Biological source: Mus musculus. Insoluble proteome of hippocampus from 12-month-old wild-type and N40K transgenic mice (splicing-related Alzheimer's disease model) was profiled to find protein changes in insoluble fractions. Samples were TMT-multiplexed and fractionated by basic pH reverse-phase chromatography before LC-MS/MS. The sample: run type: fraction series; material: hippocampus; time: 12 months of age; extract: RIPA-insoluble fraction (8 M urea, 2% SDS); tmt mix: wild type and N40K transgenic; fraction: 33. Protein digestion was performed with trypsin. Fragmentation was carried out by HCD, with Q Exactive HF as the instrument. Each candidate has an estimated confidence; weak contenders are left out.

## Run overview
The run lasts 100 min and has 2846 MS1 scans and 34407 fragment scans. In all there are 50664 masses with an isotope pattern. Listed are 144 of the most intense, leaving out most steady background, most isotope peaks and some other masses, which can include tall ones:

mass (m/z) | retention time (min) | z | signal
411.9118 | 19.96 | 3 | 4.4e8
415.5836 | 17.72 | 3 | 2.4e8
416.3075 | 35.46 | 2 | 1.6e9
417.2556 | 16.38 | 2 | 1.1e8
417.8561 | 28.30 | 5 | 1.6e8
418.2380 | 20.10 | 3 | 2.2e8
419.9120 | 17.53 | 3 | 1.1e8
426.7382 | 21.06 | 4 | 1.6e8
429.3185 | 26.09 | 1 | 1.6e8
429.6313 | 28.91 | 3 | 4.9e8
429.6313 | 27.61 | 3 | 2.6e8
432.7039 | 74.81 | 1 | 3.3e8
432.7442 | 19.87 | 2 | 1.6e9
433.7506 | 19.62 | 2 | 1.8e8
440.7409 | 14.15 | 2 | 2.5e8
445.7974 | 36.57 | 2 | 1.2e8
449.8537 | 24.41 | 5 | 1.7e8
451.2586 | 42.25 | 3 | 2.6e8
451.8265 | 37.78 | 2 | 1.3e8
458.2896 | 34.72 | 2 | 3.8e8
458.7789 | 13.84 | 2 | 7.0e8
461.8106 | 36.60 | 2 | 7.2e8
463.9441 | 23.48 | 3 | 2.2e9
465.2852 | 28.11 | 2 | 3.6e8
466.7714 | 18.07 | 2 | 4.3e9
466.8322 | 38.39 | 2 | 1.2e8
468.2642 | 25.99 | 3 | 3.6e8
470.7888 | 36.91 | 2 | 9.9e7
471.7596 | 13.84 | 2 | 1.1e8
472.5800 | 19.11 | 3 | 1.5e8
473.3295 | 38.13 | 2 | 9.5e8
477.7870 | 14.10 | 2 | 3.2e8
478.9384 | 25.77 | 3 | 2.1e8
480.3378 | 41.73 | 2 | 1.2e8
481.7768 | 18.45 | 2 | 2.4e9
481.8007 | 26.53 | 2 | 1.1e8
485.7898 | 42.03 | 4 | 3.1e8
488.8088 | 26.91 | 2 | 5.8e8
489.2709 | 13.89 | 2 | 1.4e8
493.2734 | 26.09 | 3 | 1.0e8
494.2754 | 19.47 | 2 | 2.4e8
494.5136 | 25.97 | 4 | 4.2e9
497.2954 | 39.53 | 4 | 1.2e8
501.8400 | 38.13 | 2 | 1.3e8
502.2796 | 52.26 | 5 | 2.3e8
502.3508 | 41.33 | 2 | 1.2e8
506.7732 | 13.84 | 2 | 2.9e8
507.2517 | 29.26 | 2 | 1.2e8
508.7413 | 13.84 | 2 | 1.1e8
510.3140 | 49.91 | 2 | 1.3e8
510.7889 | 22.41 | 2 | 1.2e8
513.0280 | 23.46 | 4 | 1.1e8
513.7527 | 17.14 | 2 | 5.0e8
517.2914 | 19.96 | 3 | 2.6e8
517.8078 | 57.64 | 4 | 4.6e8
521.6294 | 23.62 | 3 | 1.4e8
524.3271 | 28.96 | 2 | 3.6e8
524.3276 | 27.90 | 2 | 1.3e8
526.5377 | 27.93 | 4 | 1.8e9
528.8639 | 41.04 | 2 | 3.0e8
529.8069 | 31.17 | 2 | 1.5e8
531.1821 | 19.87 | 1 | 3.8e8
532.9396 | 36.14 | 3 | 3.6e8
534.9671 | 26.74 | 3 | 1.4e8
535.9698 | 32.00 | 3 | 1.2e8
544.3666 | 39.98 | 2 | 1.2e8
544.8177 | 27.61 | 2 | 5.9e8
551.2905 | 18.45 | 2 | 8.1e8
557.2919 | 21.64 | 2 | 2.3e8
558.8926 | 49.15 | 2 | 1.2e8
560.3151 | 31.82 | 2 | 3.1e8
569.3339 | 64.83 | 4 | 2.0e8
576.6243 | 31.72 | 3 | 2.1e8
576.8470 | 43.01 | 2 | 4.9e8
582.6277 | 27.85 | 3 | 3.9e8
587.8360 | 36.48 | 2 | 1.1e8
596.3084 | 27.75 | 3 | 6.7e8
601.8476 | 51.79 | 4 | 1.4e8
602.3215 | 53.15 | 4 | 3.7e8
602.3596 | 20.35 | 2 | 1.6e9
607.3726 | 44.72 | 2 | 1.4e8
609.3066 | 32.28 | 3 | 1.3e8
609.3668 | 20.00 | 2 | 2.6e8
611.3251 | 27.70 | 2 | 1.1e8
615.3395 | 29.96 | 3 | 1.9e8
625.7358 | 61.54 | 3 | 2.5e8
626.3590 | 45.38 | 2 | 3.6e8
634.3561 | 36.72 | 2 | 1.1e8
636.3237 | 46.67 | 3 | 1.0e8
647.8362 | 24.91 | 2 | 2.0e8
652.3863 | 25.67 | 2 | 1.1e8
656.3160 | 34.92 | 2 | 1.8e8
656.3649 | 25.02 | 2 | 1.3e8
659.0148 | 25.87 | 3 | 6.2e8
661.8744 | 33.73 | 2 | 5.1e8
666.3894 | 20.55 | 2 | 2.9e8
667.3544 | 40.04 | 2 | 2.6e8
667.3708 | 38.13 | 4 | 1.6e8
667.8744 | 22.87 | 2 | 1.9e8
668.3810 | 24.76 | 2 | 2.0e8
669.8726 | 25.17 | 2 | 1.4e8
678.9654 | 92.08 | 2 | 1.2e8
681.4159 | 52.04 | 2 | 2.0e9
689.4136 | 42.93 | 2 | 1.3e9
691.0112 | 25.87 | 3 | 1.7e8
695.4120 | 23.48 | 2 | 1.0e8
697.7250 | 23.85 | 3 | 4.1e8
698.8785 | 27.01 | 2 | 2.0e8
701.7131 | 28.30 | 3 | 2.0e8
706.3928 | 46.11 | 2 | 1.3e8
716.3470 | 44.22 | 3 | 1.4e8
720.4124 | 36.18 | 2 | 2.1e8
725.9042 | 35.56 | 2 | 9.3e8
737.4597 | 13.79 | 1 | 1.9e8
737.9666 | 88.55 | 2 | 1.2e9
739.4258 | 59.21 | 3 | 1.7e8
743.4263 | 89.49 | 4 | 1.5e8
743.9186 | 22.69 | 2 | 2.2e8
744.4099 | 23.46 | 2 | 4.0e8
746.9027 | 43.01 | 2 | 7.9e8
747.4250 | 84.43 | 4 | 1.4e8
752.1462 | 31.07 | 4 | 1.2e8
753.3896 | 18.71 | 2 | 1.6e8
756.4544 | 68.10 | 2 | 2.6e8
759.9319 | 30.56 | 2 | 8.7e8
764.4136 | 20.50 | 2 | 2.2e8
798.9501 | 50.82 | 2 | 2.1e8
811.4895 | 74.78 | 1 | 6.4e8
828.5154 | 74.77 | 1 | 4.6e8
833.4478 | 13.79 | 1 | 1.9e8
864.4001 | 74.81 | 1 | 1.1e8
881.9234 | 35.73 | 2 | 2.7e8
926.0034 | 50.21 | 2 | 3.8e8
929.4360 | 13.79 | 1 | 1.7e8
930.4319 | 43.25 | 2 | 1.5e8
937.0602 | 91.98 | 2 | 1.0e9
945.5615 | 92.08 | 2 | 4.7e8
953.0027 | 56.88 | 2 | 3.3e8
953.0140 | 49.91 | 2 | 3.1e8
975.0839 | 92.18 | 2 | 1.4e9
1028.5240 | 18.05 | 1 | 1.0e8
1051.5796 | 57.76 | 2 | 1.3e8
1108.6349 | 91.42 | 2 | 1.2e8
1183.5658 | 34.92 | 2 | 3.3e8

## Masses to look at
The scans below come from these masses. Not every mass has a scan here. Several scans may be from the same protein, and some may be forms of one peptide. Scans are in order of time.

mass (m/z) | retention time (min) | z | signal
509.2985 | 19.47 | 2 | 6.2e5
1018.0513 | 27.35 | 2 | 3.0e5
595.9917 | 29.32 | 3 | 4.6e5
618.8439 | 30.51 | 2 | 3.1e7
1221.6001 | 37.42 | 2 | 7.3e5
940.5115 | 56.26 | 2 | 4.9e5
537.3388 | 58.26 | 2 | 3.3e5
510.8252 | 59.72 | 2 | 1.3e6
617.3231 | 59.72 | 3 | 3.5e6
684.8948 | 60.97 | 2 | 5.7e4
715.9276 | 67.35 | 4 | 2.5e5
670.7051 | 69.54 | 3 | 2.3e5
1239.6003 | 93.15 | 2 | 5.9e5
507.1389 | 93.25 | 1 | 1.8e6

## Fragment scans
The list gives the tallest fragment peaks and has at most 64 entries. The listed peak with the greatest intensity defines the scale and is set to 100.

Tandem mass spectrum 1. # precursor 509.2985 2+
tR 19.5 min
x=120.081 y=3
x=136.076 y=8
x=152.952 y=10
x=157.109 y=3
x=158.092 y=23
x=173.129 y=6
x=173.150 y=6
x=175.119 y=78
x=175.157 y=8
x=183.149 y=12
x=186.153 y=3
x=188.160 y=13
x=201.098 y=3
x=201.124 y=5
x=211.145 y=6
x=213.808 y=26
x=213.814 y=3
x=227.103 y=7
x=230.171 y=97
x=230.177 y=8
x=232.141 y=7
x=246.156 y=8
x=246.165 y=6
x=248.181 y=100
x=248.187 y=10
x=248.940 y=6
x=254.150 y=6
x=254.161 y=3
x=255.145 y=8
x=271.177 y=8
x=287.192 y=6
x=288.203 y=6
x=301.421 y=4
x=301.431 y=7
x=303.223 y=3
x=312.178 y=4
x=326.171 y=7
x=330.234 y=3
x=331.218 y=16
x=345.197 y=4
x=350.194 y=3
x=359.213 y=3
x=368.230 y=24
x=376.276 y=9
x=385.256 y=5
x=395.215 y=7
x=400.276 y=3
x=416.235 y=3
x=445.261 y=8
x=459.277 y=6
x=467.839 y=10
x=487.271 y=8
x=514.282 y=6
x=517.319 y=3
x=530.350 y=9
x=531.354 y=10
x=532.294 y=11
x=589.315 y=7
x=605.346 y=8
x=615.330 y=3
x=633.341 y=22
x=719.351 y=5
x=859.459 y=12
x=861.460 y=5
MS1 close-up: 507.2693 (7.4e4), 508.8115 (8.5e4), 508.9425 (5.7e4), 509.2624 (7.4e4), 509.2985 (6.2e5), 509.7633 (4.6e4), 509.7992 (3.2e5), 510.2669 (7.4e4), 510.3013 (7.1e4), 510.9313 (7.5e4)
Rank 1: [TMT6plex]-TNSTPLR (confident, 99%)
Labelled peaks: 230.171: tag ion | 175.119: y1 | 368.230: y3-NH3 | 158.092: y1-NH3 | 633.341: b4 | 331.218: b1 | 532.294: b3 | 445.261: b2 | 271.177: y2-NH3 | 605.346: a4 | 514.282: b3-H2O | 288.203: y2 | 385.256: y3 | 157.109: y1-H2O | 303.223: a1 | 615.330: b4-H2O

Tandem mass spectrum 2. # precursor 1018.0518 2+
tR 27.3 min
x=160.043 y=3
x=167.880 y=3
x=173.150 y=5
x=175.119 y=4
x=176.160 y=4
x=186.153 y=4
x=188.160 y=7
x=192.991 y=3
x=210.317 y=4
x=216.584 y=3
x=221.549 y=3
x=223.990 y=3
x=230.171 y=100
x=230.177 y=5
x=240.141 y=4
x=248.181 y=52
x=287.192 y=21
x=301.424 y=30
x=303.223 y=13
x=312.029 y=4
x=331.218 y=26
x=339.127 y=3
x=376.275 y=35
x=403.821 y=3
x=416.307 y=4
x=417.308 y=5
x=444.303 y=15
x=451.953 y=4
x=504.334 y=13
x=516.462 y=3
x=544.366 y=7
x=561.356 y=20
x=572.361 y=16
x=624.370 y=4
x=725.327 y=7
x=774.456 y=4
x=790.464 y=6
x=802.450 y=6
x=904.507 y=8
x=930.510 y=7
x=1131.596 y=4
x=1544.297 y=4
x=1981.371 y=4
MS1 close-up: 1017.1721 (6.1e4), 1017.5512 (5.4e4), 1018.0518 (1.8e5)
Rank 1: [TMT6plex]-TLQTEQEANTQGQK[TMT6plex] picked at isotope +1 (confident, 99%)
Labelled peaks: 230.171: tag ion | 376.275: y1 | 331.218: b1 | 561.356: y3 | 572.361: b3 | 444.303: b2 | 303.223: a1 | 504.334: y2 | 904.507: y6 | 544.366: a3 | 930.510: b6 | 802.450: b5 | 790.464: y5 | 774.456: a5 | 416.307: a2

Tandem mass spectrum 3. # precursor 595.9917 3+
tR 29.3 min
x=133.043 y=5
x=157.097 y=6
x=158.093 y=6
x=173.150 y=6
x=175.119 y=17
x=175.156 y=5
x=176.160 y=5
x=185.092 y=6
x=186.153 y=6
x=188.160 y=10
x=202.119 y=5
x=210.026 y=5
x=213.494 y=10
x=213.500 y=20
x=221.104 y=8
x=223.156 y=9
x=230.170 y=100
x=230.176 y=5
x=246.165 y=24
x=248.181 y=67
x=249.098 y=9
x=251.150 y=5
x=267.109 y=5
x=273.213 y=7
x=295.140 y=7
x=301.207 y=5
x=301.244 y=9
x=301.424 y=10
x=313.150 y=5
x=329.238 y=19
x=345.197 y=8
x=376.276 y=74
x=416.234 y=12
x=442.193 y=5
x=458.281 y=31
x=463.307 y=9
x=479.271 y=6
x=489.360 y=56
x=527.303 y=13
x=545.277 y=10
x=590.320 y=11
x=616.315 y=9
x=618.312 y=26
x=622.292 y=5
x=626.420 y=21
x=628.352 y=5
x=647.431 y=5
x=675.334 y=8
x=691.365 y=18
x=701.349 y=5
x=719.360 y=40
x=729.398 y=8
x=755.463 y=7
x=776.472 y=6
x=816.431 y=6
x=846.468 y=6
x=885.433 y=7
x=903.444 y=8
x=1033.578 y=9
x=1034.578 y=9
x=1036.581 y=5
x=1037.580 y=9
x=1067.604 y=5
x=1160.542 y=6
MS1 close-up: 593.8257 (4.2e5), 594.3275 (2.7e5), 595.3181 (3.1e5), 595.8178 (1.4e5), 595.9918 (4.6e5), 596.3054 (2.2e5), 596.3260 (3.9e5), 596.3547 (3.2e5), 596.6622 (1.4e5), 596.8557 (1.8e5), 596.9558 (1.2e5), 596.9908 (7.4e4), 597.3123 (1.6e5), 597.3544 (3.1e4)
Rank 1: [TMT6plex]-VEC[Carbamidomethyl]TPSQEHLK[TMT6plex] (confident, 99%)
Labelled peaks: 230.170: tag ion | 376.276: y1 | 489.360: y2 | 719.360: b4 | 458.281: b2 | 618.312: b3 | 626.420: y3 | 329.238: b1 | 691.365: a4 | 590.320: precursor-NH3³⁺ | 301.244: a1 | 903.444: b6 | 885.433: b6-H2O | 755.463: y4 | 295.140: internal-PSQ-H2O | 1160.542: b8 | 133.043: immonium C(cam) | 313.150: internal-PSQ | 701.349: b4-H2O | 442.193: internal-PSQE | 1067.604: y7

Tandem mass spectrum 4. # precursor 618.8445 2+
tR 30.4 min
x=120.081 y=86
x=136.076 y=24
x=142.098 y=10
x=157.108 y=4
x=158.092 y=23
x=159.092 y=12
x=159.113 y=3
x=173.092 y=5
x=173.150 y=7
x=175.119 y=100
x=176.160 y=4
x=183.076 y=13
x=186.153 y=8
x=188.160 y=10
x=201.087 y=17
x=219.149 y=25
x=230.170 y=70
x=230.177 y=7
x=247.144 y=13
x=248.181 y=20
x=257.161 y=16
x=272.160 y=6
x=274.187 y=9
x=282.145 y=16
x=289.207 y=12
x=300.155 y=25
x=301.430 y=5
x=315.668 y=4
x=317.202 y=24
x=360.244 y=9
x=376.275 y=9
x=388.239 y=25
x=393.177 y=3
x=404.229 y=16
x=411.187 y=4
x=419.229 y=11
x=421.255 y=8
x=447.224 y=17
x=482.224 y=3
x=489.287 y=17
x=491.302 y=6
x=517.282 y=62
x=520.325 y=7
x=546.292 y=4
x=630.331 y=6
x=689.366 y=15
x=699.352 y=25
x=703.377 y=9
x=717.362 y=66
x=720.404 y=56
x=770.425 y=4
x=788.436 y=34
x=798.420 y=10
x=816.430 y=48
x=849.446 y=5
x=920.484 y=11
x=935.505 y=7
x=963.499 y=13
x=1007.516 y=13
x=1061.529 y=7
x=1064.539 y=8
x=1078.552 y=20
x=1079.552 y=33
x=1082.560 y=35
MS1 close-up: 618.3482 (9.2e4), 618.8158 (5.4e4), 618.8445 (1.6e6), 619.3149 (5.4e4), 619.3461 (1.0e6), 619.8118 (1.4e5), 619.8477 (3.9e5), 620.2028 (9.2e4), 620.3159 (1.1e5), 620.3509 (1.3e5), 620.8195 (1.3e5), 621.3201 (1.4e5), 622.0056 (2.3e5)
Rank 1: [TMT6plex]-SAEP[Oxidation]SVFVR (fairly confident, 90%)
Labelled peaks: 175.119: y1 | 120.081: immonium F | 230.170: tag ion | 717.362: b5 | 517.282: b3 | 720.404: y6 | 816.430: b6 | 788.436: a6 | 388.239: b2 | 699.352: b5-H2O | 219.149: internal-VF-CO | 300.155: internal-P[Oxidation]SV | 317.202: b1 | 158.092: y1-NH3 | 201.087: internal-AE | 489.287: a3 | 447.224: internal-P[Oxidation]SVF | 257.161: y2-NH3 | 282.145: internal-P[Oxidation]SV-H2O | 404.229: y3-NH3 | 689.366: a5 | 183.076: internal-AE-H2O | 247.144: internal-VF | 963.499: b7 | 289.207: a1 | 920.484: y8 | 798.420: b6-H2O | 360.244: a2 | 274.187: y2 | 703.377: y6-NH3 | 421.255: y3 | 935.505: a7 | 520.325: y4 | 630.331: b4 | 849.446: y7 | 173.092: internal-AE-CO | 157.108: y1-H2O | 546.292: internal-P[Oxidation]SVFV

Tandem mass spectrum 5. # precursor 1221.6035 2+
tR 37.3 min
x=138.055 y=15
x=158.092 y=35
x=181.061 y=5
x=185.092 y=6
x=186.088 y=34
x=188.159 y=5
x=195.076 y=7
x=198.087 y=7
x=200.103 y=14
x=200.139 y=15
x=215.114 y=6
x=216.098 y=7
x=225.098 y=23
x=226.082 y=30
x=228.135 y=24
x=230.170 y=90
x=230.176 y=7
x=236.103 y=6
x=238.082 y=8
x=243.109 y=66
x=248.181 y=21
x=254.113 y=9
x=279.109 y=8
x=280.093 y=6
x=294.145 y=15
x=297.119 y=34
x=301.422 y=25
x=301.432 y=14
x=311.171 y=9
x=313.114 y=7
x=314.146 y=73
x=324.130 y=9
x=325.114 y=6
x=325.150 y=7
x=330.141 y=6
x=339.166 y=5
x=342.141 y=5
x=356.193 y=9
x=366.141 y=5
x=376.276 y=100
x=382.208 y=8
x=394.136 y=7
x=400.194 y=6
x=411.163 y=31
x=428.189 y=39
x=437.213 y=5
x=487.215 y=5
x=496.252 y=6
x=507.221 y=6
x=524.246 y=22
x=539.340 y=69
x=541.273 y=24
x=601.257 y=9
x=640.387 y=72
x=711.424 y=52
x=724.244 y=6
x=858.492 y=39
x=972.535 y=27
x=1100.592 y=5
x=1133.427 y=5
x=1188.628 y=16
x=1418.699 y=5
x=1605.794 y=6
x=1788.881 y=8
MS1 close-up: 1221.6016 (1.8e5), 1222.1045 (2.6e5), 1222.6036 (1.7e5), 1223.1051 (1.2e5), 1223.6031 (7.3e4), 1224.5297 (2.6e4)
Rank 1: NAQNINPSSSQNSQNFATYK[TMT6plex] (confident, 99%)
Labelled peaks: 376.276: y1 | 230.170: tag ion | 314.146: b3 | 640.387: y3 | 539.340: y2 | 243.109: internal-QN | 711.424: y4 | 858.492: y5 | 428.189: b4 | 158.092: a2 | 186.088: b2 | 297.119: b3-NH3 | 411.163: b4-NH3 | 972.535: y6 | 541.273: b5 | 228.135: internal-NI | 524.246: b5-NH3 | 200.139: internal-NI-CO | 200.103: internal-AQ | 356.193: internal-QNI | 601.257: internal-PSSSQN | 198.087: internal-SQ-H2O | 216.098: internal-SQ | 330.141: internal-SQN | 185.092: internal-PS | 215.114: internal-QN-CO | 400.194: a4 | 487.215: internal-PSSSQ | 1100.592: y7

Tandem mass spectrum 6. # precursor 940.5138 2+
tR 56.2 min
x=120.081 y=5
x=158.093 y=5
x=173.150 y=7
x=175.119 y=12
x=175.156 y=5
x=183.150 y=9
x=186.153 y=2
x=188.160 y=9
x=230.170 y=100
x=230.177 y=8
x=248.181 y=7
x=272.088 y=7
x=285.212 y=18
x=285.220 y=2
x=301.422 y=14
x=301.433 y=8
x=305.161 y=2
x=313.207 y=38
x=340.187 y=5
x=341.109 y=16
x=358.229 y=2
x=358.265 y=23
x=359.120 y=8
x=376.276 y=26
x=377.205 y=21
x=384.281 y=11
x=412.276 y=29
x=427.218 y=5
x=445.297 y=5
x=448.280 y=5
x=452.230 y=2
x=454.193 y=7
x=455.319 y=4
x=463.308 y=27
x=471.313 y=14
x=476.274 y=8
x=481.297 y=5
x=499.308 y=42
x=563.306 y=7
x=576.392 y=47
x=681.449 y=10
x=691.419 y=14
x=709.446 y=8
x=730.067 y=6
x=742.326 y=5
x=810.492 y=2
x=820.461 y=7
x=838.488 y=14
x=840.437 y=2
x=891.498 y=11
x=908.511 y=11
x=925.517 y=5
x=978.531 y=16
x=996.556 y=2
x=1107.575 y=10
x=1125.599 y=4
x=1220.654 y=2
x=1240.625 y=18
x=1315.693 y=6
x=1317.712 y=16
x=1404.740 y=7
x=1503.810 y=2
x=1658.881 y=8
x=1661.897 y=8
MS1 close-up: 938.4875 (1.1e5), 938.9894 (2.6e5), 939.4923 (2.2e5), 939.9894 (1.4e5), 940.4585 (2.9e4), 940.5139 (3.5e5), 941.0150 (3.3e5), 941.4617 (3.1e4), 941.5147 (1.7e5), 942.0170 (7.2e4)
Rank 1: [TMT6plex]-M[Oxidation]VSPIESAEDLSK[TMT6plex] (confident, 99%)
Labelled peaks: 230.170: tag ion | 576.392: y3 | 499.308: b3-CH4SO | 412.276: b2-CH4SO | 463.308: y2 | 376.276: y1 | 358.265: y1-H2O | 377.205: b1 | 1240.625: b10-CH4SO | 1317.712: y10 | 978.531: y7 | 691.419: y4 | 838.488: b6-CH4SO | 908.511: precursor-CH4SO²⁺ | 891.498: y6 | 1107.575: y8 | 709.446: b5-CH4SO | 476.274: b2 | 1404.740: y11 | 820.461: y5 | 563.306: b3 | 925.517: b7-CH4SO | 340.187: internal-PIE | 448.280: a2 | 445.297: y2-H2O | 427.218: internal-SPIE | 1125.599: b9-CH4SO | 996.556: b8-CH4SO | 1220.654: y9 | 1503.810: y12

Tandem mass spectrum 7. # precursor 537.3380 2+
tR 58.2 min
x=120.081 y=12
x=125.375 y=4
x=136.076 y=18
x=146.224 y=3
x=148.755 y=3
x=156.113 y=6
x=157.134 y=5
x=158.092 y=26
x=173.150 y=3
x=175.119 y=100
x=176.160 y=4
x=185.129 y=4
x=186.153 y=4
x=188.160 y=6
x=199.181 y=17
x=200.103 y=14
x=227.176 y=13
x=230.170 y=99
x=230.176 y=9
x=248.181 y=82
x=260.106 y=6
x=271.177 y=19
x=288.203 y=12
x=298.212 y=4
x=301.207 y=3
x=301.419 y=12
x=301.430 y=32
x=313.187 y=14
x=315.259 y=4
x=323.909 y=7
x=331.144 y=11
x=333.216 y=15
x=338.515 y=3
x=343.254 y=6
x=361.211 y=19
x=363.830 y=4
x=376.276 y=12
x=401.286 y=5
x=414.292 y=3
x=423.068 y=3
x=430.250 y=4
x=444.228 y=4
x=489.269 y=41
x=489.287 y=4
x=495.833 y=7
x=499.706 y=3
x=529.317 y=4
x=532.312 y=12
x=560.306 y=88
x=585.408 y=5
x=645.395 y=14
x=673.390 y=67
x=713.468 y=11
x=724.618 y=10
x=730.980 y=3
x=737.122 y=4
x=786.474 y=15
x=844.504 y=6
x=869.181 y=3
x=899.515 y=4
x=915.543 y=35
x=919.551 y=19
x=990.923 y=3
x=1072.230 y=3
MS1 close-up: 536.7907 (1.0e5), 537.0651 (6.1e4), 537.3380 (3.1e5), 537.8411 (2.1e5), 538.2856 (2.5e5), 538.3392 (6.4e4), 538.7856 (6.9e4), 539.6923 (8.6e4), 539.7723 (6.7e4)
Rank 1: [TMT6plex]-MQALLIR (confident, 99%)
Labelled peaks: 175.119: y1 | 230.170: tag ion | 560.306: b3 | 673.390: b4 | 489.269: b2 | 158.092: y1-NH3 | 271.177: y2-NH3 | 361.211: b1 | 199.181: internal-LL-CO | 333.216: a1 | 786.474: b5 | 313.187: internal-QAL | 645.395: a4 | 200.103: internal-QA | 227.176: internal-LL | 532.312: a3 | 288.203: y2 | 713.468: y6 | 401.286: y3 | 585.408: y5 | 157.134: internal-AL-CO | 185.129: internal-AL | 298.212: internal-ALL

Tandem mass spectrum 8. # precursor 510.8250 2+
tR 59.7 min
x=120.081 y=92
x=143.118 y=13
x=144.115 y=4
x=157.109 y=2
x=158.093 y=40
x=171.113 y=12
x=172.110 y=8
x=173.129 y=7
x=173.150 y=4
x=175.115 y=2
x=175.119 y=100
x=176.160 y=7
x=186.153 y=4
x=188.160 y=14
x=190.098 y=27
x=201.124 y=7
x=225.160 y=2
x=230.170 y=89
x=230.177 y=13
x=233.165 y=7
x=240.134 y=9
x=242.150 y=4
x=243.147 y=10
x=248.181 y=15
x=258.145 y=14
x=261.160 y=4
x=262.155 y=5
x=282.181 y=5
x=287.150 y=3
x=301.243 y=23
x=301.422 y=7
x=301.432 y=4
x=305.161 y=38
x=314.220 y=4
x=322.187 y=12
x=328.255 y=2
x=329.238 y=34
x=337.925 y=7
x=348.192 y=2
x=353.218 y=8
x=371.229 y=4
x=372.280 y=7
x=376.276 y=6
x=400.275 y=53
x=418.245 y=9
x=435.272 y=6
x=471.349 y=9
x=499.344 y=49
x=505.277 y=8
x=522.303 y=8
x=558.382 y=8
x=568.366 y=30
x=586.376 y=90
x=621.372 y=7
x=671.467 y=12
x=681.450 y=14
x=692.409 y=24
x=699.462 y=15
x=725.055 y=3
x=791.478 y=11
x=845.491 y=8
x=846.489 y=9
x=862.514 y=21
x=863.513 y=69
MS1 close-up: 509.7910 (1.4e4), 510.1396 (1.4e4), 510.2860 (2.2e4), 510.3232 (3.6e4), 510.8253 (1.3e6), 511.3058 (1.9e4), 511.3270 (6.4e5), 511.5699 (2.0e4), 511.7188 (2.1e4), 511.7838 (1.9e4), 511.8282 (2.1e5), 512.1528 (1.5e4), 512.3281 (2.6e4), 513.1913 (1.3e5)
Rank 1: [TMT6plex]-VAVSLFR (confident, 99%)
Labelled peaks: 175.119: y1 | 120.081: immonium F | 586.376: b4 | 230.170: tag ion | 400.275: b2 | 499.344: b3 | 158.093: y1-NH3 | 305.161: y2-NH3 | 329.238: b1 | 568.366: b4-H2O | 692.409: y6 | 301.243: a1 | 699.462: b5 | 681.450: b5-H2O | 258.145: internal-AVS | 143.118: internal-AV-CO | 171.113: internal-AV | 322.187: y2 | 671.467: a5 | 418.245: y3-NH3 | 471.349: a3 | 240.134: internal-AVS-H2O | 522.303: y4 | 558.382: a4 | 505.277: y4-NH3 | 201.124: internal-SL | 372.280: a2 | 621.372: y5 | 173.129: internal-SL-CO | 233.165: internal-LF-CO | 435.272: y3 | 261.160: internal-LF | 371.229: internal-AVSL | 157.109: y1-H2O | 348.192: internal-SLF

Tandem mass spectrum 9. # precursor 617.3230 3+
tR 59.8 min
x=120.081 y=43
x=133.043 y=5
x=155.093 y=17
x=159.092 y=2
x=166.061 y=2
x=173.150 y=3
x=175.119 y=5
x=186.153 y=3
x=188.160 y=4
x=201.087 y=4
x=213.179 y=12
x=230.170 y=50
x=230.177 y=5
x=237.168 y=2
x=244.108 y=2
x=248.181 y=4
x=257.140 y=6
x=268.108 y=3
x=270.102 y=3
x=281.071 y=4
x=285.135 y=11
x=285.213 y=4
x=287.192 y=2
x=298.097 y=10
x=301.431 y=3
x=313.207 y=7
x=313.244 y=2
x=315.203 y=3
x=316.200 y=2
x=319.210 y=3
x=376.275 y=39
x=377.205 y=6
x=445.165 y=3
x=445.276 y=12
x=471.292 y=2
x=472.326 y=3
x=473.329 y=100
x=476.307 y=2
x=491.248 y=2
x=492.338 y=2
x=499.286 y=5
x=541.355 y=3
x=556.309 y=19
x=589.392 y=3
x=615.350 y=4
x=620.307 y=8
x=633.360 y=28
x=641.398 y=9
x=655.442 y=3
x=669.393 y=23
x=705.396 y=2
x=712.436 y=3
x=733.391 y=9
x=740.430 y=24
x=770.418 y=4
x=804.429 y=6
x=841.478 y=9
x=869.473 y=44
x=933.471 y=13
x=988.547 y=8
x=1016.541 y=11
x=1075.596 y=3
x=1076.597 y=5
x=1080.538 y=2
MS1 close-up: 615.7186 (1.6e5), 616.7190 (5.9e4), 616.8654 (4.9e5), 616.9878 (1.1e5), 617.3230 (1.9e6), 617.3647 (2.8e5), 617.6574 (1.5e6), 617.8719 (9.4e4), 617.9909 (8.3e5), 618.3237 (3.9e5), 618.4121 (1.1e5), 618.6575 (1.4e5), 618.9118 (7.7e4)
Rank 1: [TMT6plex]-M[Oxidation]WGLAEFHC[Carbamidomethyl]PK[TMT6plex] (confident, 99%)
Labelled peaks: 473.329: y2 | 230.170: tag ion | 869.473: b6-CH4SO | 120.081: immonium F | 376.275: y1 | 633.360: y3 | 740.430: b5-CH4SO | 669.393: b4-CH4SO | 556.309: b3-CH4SO | 933.471: b6 | 1016.541: b7-CH4SO | 285.135: internal-FH | 298.097: internal-HC[Carbamidomethyl] | 733.391: b4 | 620.307: b3 | 804.429: b5 | 257.140: internal-FH-CO | 377.205: b1 | 133.043: immonium C(cam) | 499.286: b2-CH4SO | 201.087: internal-AE | 615.350: y3-H2O | 770.418: y4 | 270.102: internal-HC[Carbamidomethyl]-CO | 445.165: internal-FHC[Carbamidomethyl] | 159.092: immonium W | 244.108: internal-WG | 705.396: a4 | 237.168: y2²⁺ | 1080.538: b7

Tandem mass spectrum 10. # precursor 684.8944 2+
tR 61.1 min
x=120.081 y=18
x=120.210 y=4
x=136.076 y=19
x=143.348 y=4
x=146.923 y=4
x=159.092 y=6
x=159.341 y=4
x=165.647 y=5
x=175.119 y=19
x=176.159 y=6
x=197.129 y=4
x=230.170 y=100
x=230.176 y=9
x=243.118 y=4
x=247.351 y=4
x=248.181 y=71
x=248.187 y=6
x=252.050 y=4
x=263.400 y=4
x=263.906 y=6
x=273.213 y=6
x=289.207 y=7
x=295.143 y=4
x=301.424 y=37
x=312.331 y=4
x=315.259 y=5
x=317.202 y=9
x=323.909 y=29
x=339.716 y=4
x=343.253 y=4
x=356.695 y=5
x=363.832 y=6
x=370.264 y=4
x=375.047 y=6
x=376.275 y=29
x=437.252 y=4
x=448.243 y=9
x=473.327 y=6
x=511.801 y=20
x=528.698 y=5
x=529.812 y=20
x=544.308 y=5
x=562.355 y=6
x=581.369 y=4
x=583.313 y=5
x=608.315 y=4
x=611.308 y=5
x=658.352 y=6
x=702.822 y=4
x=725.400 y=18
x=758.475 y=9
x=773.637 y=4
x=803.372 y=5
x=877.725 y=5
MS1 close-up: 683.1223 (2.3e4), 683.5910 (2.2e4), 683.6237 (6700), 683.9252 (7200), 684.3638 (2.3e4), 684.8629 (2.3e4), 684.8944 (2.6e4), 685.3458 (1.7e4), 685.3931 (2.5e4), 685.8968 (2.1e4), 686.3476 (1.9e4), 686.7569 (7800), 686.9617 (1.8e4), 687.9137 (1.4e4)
Rank 1: [TMT6plex]-SMYPVWK[TMT6plex] (tentative, 60%)
Labelled peaks: 230.170: tag ion | 376.275: y1 | 136.076: immonium Y | 448.243: b2 | 758.475: y4 | 317.202: b1 | 289.207: a1 | 562.355: y2 | 159.092: immonium W | 611.308: b3 | 583.313: a3

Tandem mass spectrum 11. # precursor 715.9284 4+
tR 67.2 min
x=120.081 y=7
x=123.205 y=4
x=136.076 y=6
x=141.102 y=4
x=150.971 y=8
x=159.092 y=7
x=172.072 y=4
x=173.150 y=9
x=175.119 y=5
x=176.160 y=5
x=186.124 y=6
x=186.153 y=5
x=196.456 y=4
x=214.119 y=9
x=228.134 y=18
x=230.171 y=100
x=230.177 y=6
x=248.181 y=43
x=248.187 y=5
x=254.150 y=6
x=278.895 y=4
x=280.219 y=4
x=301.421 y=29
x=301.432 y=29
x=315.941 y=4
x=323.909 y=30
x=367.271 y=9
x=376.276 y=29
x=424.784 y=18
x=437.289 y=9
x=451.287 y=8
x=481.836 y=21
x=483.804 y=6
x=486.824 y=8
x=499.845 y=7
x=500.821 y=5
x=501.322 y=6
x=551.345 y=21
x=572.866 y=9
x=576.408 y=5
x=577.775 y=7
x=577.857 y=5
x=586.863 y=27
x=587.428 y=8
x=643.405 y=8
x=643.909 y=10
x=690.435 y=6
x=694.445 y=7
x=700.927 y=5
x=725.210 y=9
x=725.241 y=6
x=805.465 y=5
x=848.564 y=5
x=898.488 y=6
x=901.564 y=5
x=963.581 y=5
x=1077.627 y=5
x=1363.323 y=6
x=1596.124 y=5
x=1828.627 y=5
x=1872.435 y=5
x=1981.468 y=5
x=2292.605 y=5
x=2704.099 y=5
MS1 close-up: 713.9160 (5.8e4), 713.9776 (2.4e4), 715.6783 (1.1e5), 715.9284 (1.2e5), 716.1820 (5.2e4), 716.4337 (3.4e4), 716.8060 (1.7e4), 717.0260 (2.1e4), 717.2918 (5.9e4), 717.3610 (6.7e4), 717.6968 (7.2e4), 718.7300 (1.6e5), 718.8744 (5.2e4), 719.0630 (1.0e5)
Rank 1: [TMT6plex]-K[TMT6plex]WQVTAINVGNINN[Deamidated]DK[TMT6plex]K[TMT6plex] picked at isotope +1 (fairly confident, 85%)
Labelled peaks: 230.171: tag ion | 376.276: y1 | 586.863: b6²⁺ | 551.345: b5²⁺ | 424.784: y3²⁺ | 643.909: b7²⁺ isotope | 367.271: y2²⁺ | 451.287: b3²⁺ | 587.428: b1 | 643.405: b7²⁺ | 159.092: immonium W | 501.322: b4²⁺ isotope | 963.581: y4 | 500.821: b4²⁺ | 848.564: y3 | 1077.627: y5 | 901.564: b3 | 577.857: b6-H2O²⁺

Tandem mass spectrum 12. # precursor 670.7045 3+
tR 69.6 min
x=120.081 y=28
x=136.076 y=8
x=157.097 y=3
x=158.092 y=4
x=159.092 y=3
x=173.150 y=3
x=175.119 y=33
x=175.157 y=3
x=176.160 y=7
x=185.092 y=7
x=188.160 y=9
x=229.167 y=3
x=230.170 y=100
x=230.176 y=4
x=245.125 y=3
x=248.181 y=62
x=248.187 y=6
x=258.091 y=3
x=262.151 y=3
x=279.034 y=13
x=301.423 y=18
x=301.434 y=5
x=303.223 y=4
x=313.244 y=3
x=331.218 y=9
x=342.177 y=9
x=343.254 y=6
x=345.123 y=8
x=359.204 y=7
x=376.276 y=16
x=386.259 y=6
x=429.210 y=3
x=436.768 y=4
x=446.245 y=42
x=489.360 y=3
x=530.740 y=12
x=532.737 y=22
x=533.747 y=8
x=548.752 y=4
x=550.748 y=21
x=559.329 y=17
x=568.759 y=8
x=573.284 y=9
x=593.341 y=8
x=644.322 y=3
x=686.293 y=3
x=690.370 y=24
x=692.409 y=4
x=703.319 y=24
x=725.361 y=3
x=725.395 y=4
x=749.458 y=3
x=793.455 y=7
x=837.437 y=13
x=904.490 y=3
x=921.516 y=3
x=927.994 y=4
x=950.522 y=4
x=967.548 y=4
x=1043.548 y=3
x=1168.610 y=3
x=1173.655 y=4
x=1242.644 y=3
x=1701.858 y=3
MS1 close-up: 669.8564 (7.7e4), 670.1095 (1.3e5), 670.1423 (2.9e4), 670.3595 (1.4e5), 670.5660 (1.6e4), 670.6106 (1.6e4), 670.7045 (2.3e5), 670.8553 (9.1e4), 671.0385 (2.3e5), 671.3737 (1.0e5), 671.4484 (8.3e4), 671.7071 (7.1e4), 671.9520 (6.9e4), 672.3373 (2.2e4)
Rank 1: [TMT6plex]-TDLMFLK[TMT6plex]PC[Carbamidomethyl]SPSR (confident, 99%)
Labelled peaks: 230.170: tag ion | 446.245: b2 | 175.119: y1 | 120.081: immonium F | 690.370: b4 | 703.319: y6 | 559.329: b3 | 837.437: b5 | 342.177: y3-NH3 | 331.218: b1 | 345.123: internal-PC[Carbamidomethyl]S | 359.204: y3 | 1173.655: y8 | 303.223: a1 | 158.092: y1-NH3 | 950.522: b6 | 429.210: y4-NH3 | 262.151: y2 | 686.293: y6-NH3 | 1043.548: y7-NH3 | 245.125: y2-NH3 | 749.458: internal-MFLK[TMT6plex]

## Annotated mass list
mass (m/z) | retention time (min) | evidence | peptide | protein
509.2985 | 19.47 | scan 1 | [TMT6plex]-TNSTPLR | Fem1aa (or a close relative)
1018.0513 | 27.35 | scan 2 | [TMT6plex]-TLQTEQEANTQGQK[TMT6plex] picked at isotope +1 | Akap9
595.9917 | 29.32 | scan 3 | [TMT6plex]-VEC[Carbamidomethyl]TPSQEHLK[TMT6plex] | Fem1aa
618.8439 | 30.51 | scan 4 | [TMT6plex]-SAEP[Oxidation]SVFVR | Gria2 (or a close relative)
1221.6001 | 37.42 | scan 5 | NAQNINPSSSQNSQNFATYK[TMT6plex] | Gria2
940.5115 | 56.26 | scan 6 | [TMT6plex]-M[Oxidation]VSPIESAEDLSK[TMT6plex] | Gria2
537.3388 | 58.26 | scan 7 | [TMT6plex]-MQALLIR | Fem1aa (or a close relative)
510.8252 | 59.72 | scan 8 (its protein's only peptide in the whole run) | [TMT6plex]-VAVSLFR | Scaf1 (rests on one peptide)
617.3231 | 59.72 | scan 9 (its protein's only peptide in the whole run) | [TMT6plex]-M[Oxidation]WGLAEFHC[Carbamidomethyl]PK[TMT6plex] | Shfl (rests on one peptide)
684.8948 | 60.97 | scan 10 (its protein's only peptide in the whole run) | [TMT6plex]-SMYPVWK[TMT6plex] (uncertain) | Fchsd2, if the peptide is right (rests on one peptide)
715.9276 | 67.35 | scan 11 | [TMT6plex]-K[TMT6plex]WQVTAINVGNINN[Deamidated]DK[TMT6plex]K[TMT6plex] picked at isotope +1 | Gria2
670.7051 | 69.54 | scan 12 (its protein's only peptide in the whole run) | [TMT6plex]-TDLMFLK[TMT6plex]PC[Carbamidomethyl]SPSR | Pcdh10 (rests on one peptide)
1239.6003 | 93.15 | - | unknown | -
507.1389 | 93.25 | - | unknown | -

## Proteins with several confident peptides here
- Scans 1, 3 and 7: 3 peptides of Protein fem-1 homolog A-A (Fem1aa, Q9Z2G1). These scans cover residues 115-121, 357-363 and 493-503 of its 654 residues. 2 of the peptides could also come from a close relative.
- Scans 4, 5, 6 and 11: 4 peptides of Glutamate receptor 2 (Gria2, P23819). These scans cover residues 172-188, 650-662, 697-705 and 851-870 of its 883 residues. 1 of the peptides could also come from a close relative.